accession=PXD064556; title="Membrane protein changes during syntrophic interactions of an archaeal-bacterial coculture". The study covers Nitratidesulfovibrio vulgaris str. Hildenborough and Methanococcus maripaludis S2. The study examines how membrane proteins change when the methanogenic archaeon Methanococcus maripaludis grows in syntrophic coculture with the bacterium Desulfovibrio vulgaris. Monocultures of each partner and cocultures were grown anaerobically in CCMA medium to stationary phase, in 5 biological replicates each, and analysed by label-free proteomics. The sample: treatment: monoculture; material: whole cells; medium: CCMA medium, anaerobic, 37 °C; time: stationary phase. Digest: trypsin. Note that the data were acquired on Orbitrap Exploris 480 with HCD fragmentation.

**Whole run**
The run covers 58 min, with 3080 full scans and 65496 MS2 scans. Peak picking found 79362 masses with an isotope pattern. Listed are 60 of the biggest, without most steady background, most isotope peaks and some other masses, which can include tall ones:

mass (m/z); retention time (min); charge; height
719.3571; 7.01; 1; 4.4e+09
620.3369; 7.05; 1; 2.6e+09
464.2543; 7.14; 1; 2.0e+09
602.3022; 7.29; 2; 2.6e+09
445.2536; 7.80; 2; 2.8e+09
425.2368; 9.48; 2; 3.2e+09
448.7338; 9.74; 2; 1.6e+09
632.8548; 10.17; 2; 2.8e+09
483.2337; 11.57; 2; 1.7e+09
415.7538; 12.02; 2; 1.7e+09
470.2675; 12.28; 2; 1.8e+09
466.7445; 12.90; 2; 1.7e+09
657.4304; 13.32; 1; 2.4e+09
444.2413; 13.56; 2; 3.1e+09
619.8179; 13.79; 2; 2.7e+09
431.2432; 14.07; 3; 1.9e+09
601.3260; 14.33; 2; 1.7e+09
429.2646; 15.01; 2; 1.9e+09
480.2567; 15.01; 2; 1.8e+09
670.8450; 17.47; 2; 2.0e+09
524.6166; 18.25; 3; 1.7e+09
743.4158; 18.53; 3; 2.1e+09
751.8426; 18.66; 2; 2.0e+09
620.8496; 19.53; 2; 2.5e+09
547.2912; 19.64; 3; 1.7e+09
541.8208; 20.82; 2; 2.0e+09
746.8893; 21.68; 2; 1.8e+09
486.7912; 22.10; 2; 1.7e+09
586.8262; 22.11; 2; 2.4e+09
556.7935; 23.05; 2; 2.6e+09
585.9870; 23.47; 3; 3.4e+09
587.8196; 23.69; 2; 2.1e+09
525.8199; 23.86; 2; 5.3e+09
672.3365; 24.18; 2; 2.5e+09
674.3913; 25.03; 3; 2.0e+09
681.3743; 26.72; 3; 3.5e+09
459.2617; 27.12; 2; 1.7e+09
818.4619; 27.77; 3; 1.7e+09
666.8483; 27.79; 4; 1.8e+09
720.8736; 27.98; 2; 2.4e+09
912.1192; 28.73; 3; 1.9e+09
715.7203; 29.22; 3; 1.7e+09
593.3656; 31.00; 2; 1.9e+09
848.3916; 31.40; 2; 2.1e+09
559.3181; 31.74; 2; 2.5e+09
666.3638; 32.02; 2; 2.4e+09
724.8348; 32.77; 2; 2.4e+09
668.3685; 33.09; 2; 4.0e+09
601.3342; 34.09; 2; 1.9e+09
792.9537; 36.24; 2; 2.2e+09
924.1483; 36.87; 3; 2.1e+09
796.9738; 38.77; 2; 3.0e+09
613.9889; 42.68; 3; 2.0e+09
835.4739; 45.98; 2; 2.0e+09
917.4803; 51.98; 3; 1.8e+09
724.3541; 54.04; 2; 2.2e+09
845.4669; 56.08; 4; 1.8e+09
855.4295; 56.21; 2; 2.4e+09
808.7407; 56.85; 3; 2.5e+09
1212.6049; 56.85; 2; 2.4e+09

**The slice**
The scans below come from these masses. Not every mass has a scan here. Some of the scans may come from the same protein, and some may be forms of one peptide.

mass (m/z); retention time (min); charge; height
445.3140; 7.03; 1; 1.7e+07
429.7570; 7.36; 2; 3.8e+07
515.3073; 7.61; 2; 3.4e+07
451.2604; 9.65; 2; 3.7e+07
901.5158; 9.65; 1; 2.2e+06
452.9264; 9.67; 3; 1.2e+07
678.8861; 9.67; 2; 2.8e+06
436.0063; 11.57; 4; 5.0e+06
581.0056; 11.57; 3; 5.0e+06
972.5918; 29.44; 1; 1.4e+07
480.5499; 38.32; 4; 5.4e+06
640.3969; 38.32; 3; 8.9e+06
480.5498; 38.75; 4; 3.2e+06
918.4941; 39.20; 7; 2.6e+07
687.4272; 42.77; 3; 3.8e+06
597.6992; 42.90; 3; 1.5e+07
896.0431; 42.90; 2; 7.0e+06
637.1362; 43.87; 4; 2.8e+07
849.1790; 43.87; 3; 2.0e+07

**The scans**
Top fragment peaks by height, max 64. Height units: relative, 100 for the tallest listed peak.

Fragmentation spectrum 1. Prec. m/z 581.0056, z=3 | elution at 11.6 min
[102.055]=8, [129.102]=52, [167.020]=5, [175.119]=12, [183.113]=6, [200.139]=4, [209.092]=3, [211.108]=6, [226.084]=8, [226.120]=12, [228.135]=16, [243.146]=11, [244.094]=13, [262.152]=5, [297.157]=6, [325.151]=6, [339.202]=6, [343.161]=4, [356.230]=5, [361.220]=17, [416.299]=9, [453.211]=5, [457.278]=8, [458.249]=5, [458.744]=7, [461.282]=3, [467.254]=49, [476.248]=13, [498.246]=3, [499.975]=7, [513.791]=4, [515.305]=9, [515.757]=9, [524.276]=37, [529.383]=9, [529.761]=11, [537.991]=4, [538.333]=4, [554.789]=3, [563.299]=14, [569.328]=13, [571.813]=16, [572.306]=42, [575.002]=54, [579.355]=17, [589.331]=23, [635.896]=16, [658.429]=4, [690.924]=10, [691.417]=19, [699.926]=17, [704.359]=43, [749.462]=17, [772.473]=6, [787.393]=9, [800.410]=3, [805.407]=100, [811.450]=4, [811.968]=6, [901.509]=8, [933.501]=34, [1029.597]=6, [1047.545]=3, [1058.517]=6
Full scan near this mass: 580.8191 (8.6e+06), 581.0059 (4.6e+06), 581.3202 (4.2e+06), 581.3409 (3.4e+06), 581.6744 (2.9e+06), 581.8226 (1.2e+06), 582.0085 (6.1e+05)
Peptide matches:
- ENVQIKKENEILKR (confident)
What each peak is:
m/z 102.055: a1
m/z 175.119: y1
m/z 200.139: y3-NH3++
m/z 226.084: b2-H2O
m/z 244.094: b2
m/z 325.151: b3-H2O
m/z 343.161: b3
m/z 416.299: y3
m/z 453.211: b4-H2O
m/z 499.975: y12+++
m/z 515.305: y8++
m/z 529.383: y4
m/z 537.991: y13+++
m/z 575.002: precursor-H2O+++
m/z 579.355: y9++
m/z 635.896: y10++
m/z 658.429: y5
m/z 690.924: y11-H2O++
m/z 691.417: y11-NH3++
m/z 699.926: y11++
m/z 749.462: y12++
m/z 772.473: y6
m/z 901.509: y7
Likely interfering peptide: LNKTDIDVSR/2 at m/z 580.82, with b2 228.135, y2 262.152, b3 356.230, y3 361.220, b4 457.278, y4 476.248, b5 572.306, y5 589.331, y6 704.359, y7 805.407, y8 933.501, y9 1047.545

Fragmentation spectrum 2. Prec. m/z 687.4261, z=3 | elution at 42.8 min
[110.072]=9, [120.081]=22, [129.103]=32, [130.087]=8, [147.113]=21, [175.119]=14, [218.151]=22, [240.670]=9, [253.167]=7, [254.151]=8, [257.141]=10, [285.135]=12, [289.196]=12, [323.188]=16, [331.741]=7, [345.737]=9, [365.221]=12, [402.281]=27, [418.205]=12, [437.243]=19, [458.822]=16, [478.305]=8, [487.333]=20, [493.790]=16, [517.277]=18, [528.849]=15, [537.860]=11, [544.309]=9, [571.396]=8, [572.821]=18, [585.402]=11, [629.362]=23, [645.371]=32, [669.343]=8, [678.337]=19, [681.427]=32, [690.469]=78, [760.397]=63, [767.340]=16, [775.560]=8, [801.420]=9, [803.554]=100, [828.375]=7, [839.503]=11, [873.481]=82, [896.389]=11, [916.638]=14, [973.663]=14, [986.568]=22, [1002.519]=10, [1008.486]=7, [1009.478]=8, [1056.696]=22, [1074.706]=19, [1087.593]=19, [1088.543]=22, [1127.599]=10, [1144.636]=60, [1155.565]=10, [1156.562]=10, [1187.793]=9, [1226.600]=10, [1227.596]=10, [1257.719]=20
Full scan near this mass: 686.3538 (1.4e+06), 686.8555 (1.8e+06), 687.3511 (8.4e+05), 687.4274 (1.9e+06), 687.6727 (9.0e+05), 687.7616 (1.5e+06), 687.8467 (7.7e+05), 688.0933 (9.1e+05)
Peptide matches:
- LRIPPLILGTILDKVNER (confident)
What each peak is:
m/z 175.119: y1
m/z 240.670: b4++
m/z 253.167: b2-NH3
m/z 289.196: b5++
m/z 323.188: y5++
m/z 345.737: b6++
m/z 402.281: b7++
m/z 418.205: y3
m/z 437.243: y7++
m/z 458.822: b8++
m/z 487.333: b9++
m/z 493.790: y8++
m/z 517.277: y4
m/z 528.849: b10-H2O++
m/z 537.860: b10++
m/z 544.309: y9++
m/z 572.821: y10++
m/z 629.362: y11++
m/z 645.371: y5
m/z 681.427: precursor-H2O+++
m/z 690.469: b6
m/z 760.397: y6
m/z 775.560: a7
m/z 803.554: b7
m/z 839.503: y15++
m/z 873.481: y7
m/z 916.638: b8
m/z 973.663: b9
m/z 986.568: y8
m/z 1056.696: b10-H2O
m/z 1074.706: b10
m/z 1127.599: y10-NH3
m/z 1144.636: y10
m/z 1187.793: b11
m/z 1257.719: y11

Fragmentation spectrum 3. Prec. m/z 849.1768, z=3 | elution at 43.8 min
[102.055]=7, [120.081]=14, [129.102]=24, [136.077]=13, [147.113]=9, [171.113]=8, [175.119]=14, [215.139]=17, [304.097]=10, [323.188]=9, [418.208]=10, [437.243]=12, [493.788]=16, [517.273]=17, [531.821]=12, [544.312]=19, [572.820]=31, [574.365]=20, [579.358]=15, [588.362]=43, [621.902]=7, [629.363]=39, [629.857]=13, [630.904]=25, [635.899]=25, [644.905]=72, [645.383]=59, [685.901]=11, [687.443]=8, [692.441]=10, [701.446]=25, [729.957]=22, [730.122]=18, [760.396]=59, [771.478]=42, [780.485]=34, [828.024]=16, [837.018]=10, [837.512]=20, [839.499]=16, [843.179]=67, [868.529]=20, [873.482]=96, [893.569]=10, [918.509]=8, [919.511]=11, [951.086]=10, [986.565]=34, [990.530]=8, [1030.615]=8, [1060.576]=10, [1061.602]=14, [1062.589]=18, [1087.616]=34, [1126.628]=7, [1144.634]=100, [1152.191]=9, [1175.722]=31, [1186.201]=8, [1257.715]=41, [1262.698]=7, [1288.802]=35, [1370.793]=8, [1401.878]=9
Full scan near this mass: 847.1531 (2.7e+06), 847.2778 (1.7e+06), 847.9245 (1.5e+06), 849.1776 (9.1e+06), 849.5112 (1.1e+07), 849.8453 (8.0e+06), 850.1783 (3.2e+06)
Relative to scan 2, the neutral mass is about 485.25 Da heavier. Recurring here: scan 2's y8, y8++, y9++, y10, y10++, y11, y11++ and y15++. Shifted by that mass, divided by the ion's charge: that scan's b5++ to 531.821 (b9++ here), b6 to 1175.722 (b10 here), b6++ to 588.362 (b10++ here), b7 to 1288.802 (b11 here), b7++ to 644.905 (b11++ here).
Peptide matches:
- ELDKLRIPPLILGTILDKVNER (confident)
What each peak is:
m/z 102.055: a1
m/z 171.113: internal-LG
m/z 175.119: y1
m/z 215.139: a2
m/z 323.188: y5++
m/z 418.208: y3
m/z 437.243: y7++
m/z 493.788: y8++
m/z 517.273: y4
m/z 531.821: b9++
m/z 544.312: y9++
m/z 572.820: y10++
m/z 579.358: b10-H2O++
m/z 588.362: b10++
m/z 629.363: y11++
m/z 635.899: b11-H2O++
m/z 644.905: b11++
m/z 685.901: y12++
m/z 692.441: b12-H2O++
m/z 701.446: b12++
m/z 729.957: b13++
m/z 730.122: y19+++
m/z 760.396: y6
m/z 771.478: b14-H2O++
m/z 780.485: b14++
m/z 828.024: b15-H2O++
m/z 837.018: b15++
m/z 839.499: y15++
m/z 843.179: precursor-H2O+++
m/z 868.529: b7
m/z 873.482: y7
m/z 893.569: b16++
m/z 951.086: b17++
m/z 986.565: y8
m/z 1087.616: y9
m/z 1126.628: y10-H2O
m/z 1144.634: y10
m/z 1152.191: y20++
m/z 1175.722: b10
m/z 1186.201: b21++
m/z 1257.715: y11
m/z 1288.802: b11
m/z 1370.793: y12
m/z 1401.878: b12

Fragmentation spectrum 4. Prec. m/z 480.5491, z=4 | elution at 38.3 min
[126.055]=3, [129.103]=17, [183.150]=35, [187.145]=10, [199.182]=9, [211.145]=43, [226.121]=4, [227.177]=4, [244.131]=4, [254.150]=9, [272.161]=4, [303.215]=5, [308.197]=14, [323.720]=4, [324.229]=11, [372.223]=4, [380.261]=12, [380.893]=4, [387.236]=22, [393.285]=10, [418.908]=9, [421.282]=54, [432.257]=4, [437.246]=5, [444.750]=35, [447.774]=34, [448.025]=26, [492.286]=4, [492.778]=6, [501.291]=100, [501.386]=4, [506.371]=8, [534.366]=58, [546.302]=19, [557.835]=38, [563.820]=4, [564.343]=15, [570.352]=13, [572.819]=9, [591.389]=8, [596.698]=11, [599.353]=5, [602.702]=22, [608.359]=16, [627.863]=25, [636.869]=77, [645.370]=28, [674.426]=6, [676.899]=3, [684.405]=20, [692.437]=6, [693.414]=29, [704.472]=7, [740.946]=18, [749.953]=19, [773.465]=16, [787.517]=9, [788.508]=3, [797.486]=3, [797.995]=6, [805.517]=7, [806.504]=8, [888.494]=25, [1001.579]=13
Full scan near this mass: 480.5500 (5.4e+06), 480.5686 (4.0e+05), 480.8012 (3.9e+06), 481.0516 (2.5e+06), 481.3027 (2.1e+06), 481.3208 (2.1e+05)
Peptide matches:
- IPPLILGTILDKVNERK (confident)
What each peak is:
m/z 129.103: y1-H2O
m/z 183.150: a2
m/z 199.182: internal-LI-CO
m/z 211.145: b2
m/z 227.177: internal-LI
m/z 244.131: internal-DK
m/z 254.150: internal-LGT-H2O
m/z 272.161: internal-LGT
m/z 303.215: y2
m/z 308.197: b3
m/z 324.229: internal-PLI
m/z 372.223: y9+++
m/z 387.236: y6++
m/z 393.285: a4
m/z 421.282: b4
m/z 432.257: y3
m/z 444.750: y7++
m/z 492.286: y8-H2O++
m/z 492.778: y8-NH3++
m/z 501.291: y8++
m/z 506.371: a5
m/z 534.366: b5
m/z 546.302: y4
m/z 557.835: y9++
m/z 570.352: y15+++
m/z 591.389: internal-PPLILG
m/z 599.353: y10-H2O++
m/z 602.702: y16+++
m/z 608.359: y10++
m/z 627.863: y11-H2O++
m/z 636.869: y11++
m/z 645.370: y5
m/z 684.405: y12-H2O++
m/z 693.414: y12++
m/z 704.472: b7
m/z 740.946: y13-H2O++
m/z 749.953: y13++
m/z 773.465: y6
m/z 787.517: b8-H2O
m/z 797.486: y14-H2O++
m/z 797.995: y14-H2O++ M+1
m/z 805.517: b8
m/z 888.494: y7
m/z 1001.579: y8

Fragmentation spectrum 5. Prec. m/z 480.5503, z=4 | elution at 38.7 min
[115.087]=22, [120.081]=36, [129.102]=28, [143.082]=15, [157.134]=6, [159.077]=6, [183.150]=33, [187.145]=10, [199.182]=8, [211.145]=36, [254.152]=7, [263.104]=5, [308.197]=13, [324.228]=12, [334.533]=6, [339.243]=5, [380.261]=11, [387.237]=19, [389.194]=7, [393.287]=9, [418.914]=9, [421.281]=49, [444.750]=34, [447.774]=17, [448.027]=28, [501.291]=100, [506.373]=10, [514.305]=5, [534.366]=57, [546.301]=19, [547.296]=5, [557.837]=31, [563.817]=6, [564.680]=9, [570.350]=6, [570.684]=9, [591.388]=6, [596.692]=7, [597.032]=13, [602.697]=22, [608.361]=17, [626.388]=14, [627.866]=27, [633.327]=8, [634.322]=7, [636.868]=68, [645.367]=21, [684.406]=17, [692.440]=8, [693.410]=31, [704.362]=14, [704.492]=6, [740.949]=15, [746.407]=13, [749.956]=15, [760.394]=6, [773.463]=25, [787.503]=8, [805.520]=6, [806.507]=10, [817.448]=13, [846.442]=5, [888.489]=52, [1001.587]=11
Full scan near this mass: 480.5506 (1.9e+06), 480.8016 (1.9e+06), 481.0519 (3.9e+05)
Same precursor as scan 4 and at about the same time. Shared peaks include scan 4's y8++, y9++, y10++, y11++, y12++, y13++, y15+++ and y16+++.
Peptide matches:
- IPPLILGTILDKVNERK (confident)
What each peak is:
m/z 129.102: y1-H2O
m/z 159.077: internal-GT
m/z 183.150: a2
m/z 211.145: b2
m/z 308.197: b3
m/z 324.228: internal-PLI
m/z 334.533: y8+++
m/z 387.237: y6++
m/z 393.287: a4
m/z 421.281: b4
m/z 444.750: y7++
m/z 501.291: y8++
m/z 506.373: a5
m/z 534.366: b5
m/z 546.301: y4
m/z 557.837: y9++
m/z 570.350: y15+++
m/z 570.684: y15+++ M+1
m/z 591.388: internal-PPLILG
m/z 602.697: y16+++
m/z 608.361: y10++
m/z 627.866: y11-H2O++
m/z 636.868: y11++
m/z 645.367: y5
m/z 684.406: y12-H2O++
m/z 693.410: y12++
m/z 740.949: y13-H2O++
m/z 749.956: y13++
m/z 773.463: y6
m/z 787.503: b8-H2O
m/z 805.520: b8
m/z 888.489: y7

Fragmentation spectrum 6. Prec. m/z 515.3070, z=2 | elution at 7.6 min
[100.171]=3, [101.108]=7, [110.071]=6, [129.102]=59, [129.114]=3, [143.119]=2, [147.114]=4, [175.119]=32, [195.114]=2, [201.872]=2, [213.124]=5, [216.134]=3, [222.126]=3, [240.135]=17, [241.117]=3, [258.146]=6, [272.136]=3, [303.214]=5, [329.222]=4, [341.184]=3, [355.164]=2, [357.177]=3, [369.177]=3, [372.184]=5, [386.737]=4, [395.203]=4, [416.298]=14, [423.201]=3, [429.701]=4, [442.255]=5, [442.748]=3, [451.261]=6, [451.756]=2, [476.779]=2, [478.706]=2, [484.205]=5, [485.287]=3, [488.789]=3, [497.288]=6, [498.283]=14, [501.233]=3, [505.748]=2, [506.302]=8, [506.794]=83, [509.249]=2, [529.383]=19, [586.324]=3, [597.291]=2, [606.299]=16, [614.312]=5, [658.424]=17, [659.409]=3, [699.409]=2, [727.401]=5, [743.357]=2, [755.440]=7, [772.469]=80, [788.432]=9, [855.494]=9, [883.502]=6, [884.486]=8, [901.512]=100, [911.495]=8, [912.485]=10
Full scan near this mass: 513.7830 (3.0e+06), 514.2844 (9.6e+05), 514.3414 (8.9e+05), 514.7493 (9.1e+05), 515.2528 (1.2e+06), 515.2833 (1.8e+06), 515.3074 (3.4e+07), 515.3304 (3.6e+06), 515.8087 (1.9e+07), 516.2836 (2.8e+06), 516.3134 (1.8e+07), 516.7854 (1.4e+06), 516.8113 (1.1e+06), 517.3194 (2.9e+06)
Relative to scan 1, this peptide measures about 711.40 Da lighter. The peaks in common include that scan's y1, y3, y4, y5, y6 and y7.
Peptide matches:
- KENEILKR (confident)
What each peak is:
m/z 101.108: a1
m/z 129.114: immonium R
m/z 175.119: y1
m/z 240.135: b2-H2O
m/z 241.117: b2-NH3
m/z 258.146: b2
m/z 303.214: y2
m/z 355.164: b3-NH3
m/z 357.177: internal-NEI
m/z 372.184: b3
m/z 386.737: y6++
m/z 416.298: y3
m/z 442.255: y7-H2O++
m/z 442.748: y7-NH3++
m/z 451.261: y7++
m/z 484.205: b4-NH3
m/z 501.233: b4
m/z 506.302: precursor-H2O++
m/z 506.794: precursor-NH3++
m/z 529.383: y4
m/z 586.324: a5
m/z 597.291: b5-NH3
m/z 614.312: b5
m/z 658.424: y5
m/z 699.409: a6
m/z 727.401: b6
m/z 755.440: y6-NH3
m/z 772.469: y6
m/z 855.494: b7
m/z 883.502: y7-H2O
m/z 884.486: y7-NH3
m/z 901.512: y7

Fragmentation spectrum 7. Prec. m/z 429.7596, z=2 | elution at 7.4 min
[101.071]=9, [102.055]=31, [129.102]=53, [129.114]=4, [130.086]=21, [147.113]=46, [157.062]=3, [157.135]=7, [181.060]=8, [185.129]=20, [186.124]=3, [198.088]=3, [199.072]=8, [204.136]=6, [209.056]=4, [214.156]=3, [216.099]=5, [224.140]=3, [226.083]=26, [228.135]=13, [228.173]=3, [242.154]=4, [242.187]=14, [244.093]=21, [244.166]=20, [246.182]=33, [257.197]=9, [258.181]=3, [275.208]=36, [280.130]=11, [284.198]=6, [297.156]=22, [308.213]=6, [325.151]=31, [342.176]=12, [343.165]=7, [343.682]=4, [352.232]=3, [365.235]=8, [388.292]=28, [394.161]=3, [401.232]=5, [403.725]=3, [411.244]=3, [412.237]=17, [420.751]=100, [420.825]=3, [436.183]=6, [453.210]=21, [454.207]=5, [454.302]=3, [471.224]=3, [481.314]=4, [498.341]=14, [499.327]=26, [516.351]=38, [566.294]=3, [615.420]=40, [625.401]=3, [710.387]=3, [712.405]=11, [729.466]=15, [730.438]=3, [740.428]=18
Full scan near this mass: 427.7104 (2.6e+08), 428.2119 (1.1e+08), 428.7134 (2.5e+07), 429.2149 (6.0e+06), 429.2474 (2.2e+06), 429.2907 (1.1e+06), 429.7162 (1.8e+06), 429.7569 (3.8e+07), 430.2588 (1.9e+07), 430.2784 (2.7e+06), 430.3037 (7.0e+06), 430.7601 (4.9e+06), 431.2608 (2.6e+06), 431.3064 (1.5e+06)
Relative to scan 1, this peptide measures about 882.49 Da lighter. Recurring here: that scan's b2 and b3. Moved by the same mass, divided by the ion's charge: scan 1's y12++ to 308.213 (y5++ here).
Peptide matches:
- ENVQIKK (confident)
What each peak is:
m/z 101.071: immonium Q
m/z 102.055: a1
m/z 129.102: y1-H2O
m/z 130.086: y1-NH3
m/z 147.113: y1
m/z 216.099: a2
m/z 226.083: b2-H2O
m/z 228.135: internal-VQ
m/z 242.187: internal-IK
m/z 244.093: b2
m/z 257.197: y2-H2O
m/z 258.181: y2-NH3
m/z 275.208: y2
m/z 308.213: y5++
m/z 325.151: b3-H2O
m/z 342.176: internal-NVQ
m/z 343.165: b3
m/z 365.235: y6++
m/z 388.292: y3
m/z 420.751: precursor-H2O++
m/z 453.210: b4-H2O
m/z 471.224: b4
m/z 498.341: y4-H2O
m/z 499.327: y4-NH3
m/z 516.351: y4
m/z 566.294: b5-H2O
m/z 615.420: y5
m/z 712.405: b6
m/z 729.466: y6

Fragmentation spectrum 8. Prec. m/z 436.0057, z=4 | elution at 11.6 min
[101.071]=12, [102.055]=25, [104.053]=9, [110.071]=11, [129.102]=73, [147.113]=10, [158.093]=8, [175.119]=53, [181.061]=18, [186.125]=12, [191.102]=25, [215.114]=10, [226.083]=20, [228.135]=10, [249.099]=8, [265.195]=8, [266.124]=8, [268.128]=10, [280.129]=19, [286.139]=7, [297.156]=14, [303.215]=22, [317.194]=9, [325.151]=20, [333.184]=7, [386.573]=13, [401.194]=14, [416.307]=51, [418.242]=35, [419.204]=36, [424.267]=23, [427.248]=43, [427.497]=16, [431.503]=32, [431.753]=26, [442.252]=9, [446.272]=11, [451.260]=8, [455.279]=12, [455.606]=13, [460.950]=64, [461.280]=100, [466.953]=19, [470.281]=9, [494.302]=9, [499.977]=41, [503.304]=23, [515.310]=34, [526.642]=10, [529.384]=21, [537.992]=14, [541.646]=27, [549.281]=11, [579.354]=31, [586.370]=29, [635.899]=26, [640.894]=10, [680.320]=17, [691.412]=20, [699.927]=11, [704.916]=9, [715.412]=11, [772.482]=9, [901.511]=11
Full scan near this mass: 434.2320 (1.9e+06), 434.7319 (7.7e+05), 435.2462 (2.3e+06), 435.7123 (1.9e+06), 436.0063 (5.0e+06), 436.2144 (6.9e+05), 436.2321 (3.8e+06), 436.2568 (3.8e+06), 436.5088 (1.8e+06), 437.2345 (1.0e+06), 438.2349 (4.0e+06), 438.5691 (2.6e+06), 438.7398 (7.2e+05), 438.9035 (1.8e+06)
The same neutral mass as scan 1, at another charge and at about the same time. Shared peaks include that scan's y4, y7, y8++, y9++, y10++, y11++, y12+++ and y13+++.
Peptide matches:
- ENVQIKKENEILKR (confident)
What each peak is:
m/z 101.071: immonium Q
m/z 102.055: a1
m/z 158.093: y1-NH3
m/z 175.119: y1
m/z 226.083: b2-H2O
m/z 265.195: y4++
m/z 303.215: y2
m/z 325.151: b3-H2O
m/z 386.573: y9+++
m/z 424.267: y10+++
m/z 431.503: precursor-H2O++++
m/z 431.753: precursor-NH3++++
m/z 442.252: y7-H2O++
m/z 451.260: y7++
m/z 466.953: y11+++
m/z 499.977: y12+++
m/z 515.310: y8++
m/z 529.384: y4
m/z 537.992: y13+++
m/z 579.354: y9++
m/z 635.899: y10++
m/z 691.412: y11-NH3++
m/z 699.927: y11++
m/z 901.511: y7

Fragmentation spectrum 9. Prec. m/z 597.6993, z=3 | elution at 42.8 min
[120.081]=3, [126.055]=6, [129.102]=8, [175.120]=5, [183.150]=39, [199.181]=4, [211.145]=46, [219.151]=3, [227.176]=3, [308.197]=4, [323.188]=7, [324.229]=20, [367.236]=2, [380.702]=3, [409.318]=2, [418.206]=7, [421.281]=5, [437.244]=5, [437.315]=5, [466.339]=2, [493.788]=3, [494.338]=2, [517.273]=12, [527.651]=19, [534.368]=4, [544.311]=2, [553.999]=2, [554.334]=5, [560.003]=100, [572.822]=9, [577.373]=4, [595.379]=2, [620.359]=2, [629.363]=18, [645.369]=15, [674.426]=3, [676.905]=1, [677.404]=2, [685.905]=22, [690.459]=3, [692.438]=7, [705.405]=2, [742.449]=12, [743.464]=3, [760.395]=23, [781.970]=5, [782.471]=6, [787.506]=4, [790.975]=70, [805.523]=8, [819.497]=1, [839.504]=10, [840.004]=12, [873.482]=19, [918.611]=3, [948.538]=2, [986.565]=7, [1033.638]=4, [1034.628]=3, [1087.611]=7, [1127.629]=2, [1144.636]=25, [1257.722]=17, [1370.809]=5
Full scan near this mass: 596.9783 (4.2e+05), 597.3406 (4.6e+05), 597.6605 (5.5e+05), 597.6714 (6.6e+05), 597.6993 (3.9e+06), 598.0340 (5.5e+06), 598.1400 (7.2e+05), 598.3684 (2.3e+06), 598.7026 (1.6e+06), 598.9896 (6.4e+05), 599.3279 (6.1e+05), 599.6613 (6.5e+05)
Relative to scan 4, this peptide measures about 128.09 Da lighter. Shared peaks include that scan's b2, b3, b4, b5 and b8. Shifted by that mass, divided by the ion's charge: that scan's y2 to 175.120 (y1 here), y4 to 418.206 (y3 here), y5 to 517.273 (y4 here), y6 to 645.369 (y5 here), y6++ to 323.188 (y5++ here).
Peptide matches:
- IPPLILGTILDKVNER (confident)
What each peak is:
m/z 175.120: y1
m/z 183.150: a2
m/z 199.181: internal-LI-CO
m/z 211.145: b2
m/z 227.176: internal-LI
m/z 308.197: b3
m/z 323.188: y5++
m/z 324.229: internal-PLI
m/z 380.702: y6++
m/z 418.206: y3
m/z 421.281: b4
m/z 437.244: y7++
m/z 437.315: internal-PLIL
m/z 493.788: y8++
m/z 494.338: internal-PLILG
m/z 517.273: y4
m/z 527.651: y14+++
m/z 534.368: b5
m/z 544.311: y9++
m/z 560.003: y15+++
m/z 572.822: y10++
m/z 595.379: internal-PLILGT
m/z 620.359: y11-H2O++
m/z 629.363: y11++
m/z 645.369: y5
m/z 676.905: y12-H2O++
m/z 677.404: y12-H2O++ M+1
m/z 685.905: y12++
m/z 742.449: y13++
m/z 760.395: y6
m/z 781.970: y14-H2O++
m/z 782.471: y14-H2O++ M+1
m/z 787.506: b8-H2O
m/z 790.975: y14++
m/z 805.523: b8
m/z 839.504: y15++
m/z 840.004: y15++ M+1
m/z 873.482: y7
m/z 918.611: b9
m/z 986.565: y8
m/z 1087.611: y9
m/z 1144.636: y10
m/z 1257.722: y11
m/z 1370.809: y12

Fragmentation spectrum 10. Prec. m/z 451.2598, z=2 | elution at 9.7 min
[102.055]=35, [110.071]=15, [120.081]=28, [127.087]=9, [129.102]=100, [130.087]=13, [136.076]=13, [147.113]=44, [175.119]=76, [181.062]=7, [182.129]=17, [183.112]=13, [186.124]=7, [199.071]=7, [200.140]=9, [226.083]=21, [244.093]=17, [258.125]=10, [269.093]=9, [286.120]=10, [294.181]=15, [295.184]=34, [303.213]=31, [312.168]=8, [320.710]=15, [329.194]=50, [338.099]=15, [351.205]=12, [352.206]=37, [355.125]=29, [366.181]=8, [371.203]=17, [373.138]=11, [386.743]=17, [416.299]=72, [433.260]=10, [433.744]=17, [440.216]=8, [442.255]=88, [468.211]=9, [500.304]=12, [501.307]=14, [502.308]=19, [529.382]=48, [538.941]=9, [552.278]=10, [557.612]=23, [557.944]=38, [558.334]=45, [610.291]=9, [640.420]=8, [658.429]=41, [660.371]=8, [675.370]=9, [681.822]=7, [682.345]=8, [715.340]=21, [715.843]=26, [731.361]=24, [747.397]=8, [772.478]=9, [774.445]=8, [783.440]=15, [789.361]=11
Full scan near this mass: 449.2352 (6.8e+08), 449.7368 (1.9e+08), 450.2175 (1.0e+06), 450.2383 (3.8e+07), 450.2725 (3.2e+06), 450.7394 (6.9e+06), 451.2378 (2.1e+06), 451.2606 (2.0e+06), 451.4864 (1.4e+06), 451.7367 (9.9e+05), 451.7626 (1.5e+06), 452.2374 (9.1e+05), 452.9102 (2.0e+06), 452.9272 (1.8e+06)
Relative to scan 6, the neutral mass is about 128.09 Da lighter. Shared peaks include scan 6's y1, y2, y3, y4, y5, y6 and y6++. Shifted by that mass: that scan's b3 to 244.093 (b2 here), b4 to 373.138 (b3 here).
Peptide matches:
- ENEILKR (confident)
What each peak is:
m/z 102.055: a1
m/z 175.119: y1
m/z 226.083: b2-H2O
m/z 244.093: b2
m/z 303.213: y2
m/z 320.710: y5-H2O++
m/z 355.125: b3-H2O
m/z 373.138: b3
m/z 386.743: y6++
m/z 416.299: y3
m/z 442.255: precursor-H2O++
m/z 468.211: b4-H2O
m/z 529.382: y4
m/z 640.420: y5-H2O
m/z 658.429: y5
m/z 772.478: y6

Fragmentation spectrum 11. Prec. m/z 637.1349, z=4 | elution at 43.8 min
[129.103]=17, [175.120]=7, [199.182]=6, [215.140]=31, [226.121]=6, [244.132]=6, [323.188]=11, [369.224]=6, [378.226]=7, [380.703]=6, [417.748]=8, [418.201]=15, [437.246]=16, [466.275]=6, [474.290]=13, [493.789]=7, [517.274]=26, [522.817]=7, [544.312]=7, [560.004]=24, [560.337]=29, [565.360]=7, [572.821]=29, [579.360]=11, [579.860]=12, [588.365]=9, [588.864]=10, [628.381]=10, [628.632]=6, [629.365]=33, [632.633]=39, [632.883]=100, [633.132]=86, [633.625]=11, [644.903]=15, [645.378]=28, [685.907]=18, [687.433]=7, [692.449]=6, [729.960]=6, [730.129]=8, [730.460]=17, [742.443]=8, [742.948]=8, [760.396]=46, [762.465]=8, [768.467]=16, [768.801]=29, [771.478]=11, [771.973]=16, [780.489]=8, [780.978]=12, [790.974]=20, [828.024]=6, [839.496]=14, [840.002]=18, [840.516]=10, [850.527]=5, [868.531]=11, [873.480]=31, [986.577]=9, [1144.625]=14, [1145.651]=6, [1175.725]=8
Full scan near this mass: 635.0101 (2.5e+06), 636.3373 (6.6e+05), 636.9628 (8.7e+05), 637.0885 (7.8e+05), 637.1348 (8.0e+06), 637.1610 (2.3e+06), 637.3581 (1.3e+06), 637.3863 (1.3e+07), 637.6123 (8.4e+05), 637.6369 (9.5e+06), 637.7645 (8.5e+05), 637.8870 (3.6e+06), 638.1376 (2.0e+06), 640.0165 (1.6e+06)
The same neutral mass as scan 3, at another charge and at about the same time. The peaks in common include that scan's y8++, y9++, y10, y10++, y11++, y12++, y15++ and y19+++.
Peptide matches:
- ELDKLRIPPLILGTILDKVNER (confident)
What each peak is:
m/z 175.120: y1
m/z 215.140: a2
m/z 244.132: internal-DK
m/z 323.188: y5++
m/z 369.224: b6-H2O++
m/z 378.226: b6++
m/z 380.703: y6++
m/z 418.201: y3
m/z 437.246: y7++
m/z 474.290: b8-H2O++
m/z 493.789: y8++
m/z 517.274: y4
m/z 522.817: b9-H2O++
m/z 544.312: y9++
m/z 560.004: y15+++
m/z 560.337: y15+++ M+1
m/z 572.821: y10++
m/z 579.360: b10-H2O++
m/z 579.860: b10-NH3++
m/z 588.365: b10++
m/z 588.864: b10++ M+1
m/z 629.365: y11++
m/z 632.633: precursor-H2O++++
m/z 632.883: precursor-NH3++++
m/z 633.132: precursor-NH3++++ M+1
m/z 644.903: b11++
m/z 645.378: y5
m/z 685.907: y12++
m/z 687.433: y18+++
m/z 692.449: b12-H2O++
m/z 729.960: b13++
m/z 730.129: y19+++
m/z 730.460: y19+++ M+1
m/z 742.443: y13++
m/z 742.948: y13++ M+1
m/z 760.396: y6
m/z 768.467: y20+++
m/z 768.801: y20+++ M+1
m/z 771.478: b14-H2O++
m/z 771.973: b14-NH3++
m/z 780.489: b14++
m/z 790.974: y14++
m/z 828.024: b15-H2O++
m/z 839.496: y15++
m/z 840.002: y15++ M+1
m/z 850.527: b7-H2O
m/z 868.531: b7
m/z 873.480: y7
m/z 986.577: y8
m/z 1144.625: y10
m/z 1175.725: b10

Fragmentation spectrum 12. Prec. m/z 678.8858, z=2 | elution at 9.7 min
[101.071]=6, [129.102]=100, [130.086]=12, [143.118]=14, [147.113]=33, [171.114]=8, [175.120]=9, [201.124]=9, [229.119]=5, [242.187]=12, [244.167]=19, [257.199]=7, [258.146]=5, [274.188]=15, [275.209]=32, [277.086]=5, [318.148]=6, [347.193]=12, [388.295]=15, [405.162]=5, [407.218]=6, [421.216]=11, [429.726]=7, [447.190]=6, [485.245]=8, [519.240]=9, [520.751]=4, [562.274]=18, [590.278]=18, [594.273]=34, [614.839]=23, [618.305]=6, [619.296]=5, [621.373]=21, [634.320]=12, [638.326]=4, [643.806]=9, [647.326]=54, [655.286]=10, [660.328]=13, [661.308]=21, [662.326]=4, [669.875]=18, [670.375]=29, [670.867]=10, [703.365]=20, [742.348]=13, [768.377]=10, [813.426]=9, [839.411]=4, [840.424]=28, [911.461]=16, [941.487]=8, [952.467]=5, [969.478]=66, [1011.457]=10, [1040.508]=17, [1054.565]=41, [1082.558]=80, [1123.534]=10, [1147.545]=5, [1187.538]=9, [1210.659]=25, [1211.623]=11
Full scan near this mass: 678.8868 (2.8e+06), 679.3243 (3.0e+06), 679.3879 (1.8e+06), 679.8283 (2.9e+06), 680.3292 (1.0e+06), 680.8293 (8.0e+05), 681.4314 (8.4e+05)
Against scan 7, this peptide measures about 498.25 Da heavier. Recurring here: that scan's y1, y2 and y3. Moved by the same mass: that scan's b2 to 742.348 (b6 here), b4 to 969.478 (b8 here), b6 to 1210.659 (b10 here).
Peptide matches:
- DINRENVQIKK (confident)
What each peak is:
m/z 101.071: immonium Q
m/z 129.102: y1-H2O
m/z 130.086: y1-NH3
m/z 147.113: y1
m/z 201.124: a2
m/z 229.119: b2
m/z 257.199: y2-H2O
m/z 275.209: y2
m/z 388.295: y3
m/z 421.216: b7++
m/z 485.245: b8++
m/z 621.373: y10++
m/z 669.875: precursor-H2O++
m/z 670.375: precursor-NH3++
m/z 742.348: b6
m/z 941.487: a8
m/z 969.478: b8
m/z 1054.565: a9
m/z 1082.558: b9
m/z 1210.659: b10
Likely interfering peptide: AVM(ox)EAHLAGDAEK/2 at m/z 679.33, with b2 171.114, b3 318.148, y3 347.193, b4 447.190, y5 519.240, y6 590.278, b6 655.286, y7 703.365, b7 768.377, b8 839.411, y8 840.424, y9 911.461, b10 1011.457, y10 1040.508, y11 1187.538

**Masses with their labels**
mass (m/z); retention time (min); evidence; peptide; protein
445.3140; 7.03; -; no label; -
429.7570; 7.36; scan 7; ENVQIKK; pan
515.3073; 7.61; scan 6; KENEILKR; pan
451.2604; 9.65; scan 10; ENEILKR; pan
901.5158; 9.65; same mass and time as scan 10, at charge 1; ENEILKR; pan
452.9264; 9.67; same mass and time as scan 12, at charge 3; DINRENVQIKK; pan
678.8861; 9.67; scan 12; DINRENVQIKK; pan
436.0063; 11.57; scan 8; ENVQIKKENEILKR; pan
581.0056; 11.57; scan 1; ENVQIKKENEILKR; pan
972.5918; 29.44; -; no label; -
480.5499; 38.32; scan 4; IPPLILGTILDKVNERK; pan
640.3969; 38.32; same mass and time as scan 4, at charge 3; IPPLILGTILDKVNERK; pan
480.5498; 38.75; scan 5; IPPLILGTILDKVNERK; pan
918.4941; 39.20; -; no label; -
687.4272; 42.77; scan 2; LRIPPLILGTILDKVNER; pan
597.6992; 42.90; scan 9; IPPLILGTILDKVNER; pan
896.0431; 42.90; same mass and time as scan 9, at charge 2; IPPLILGTILDKVNER; pan
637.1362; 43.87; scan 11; ELDKLRIPPLILGTILDKVNER; pan
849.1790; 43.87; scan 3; ELDKLRIPPLILGTILDKVNER; pan

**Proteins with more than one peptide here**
- Scans 1, 2, 3, 4, 5, 6, 7, 8, 9, 10, 11 and 12: 9 peptides of Proteasome-activating nucleotidase (pan, Q6LWR0). These scans cover residues 43-83 of its 407 residues.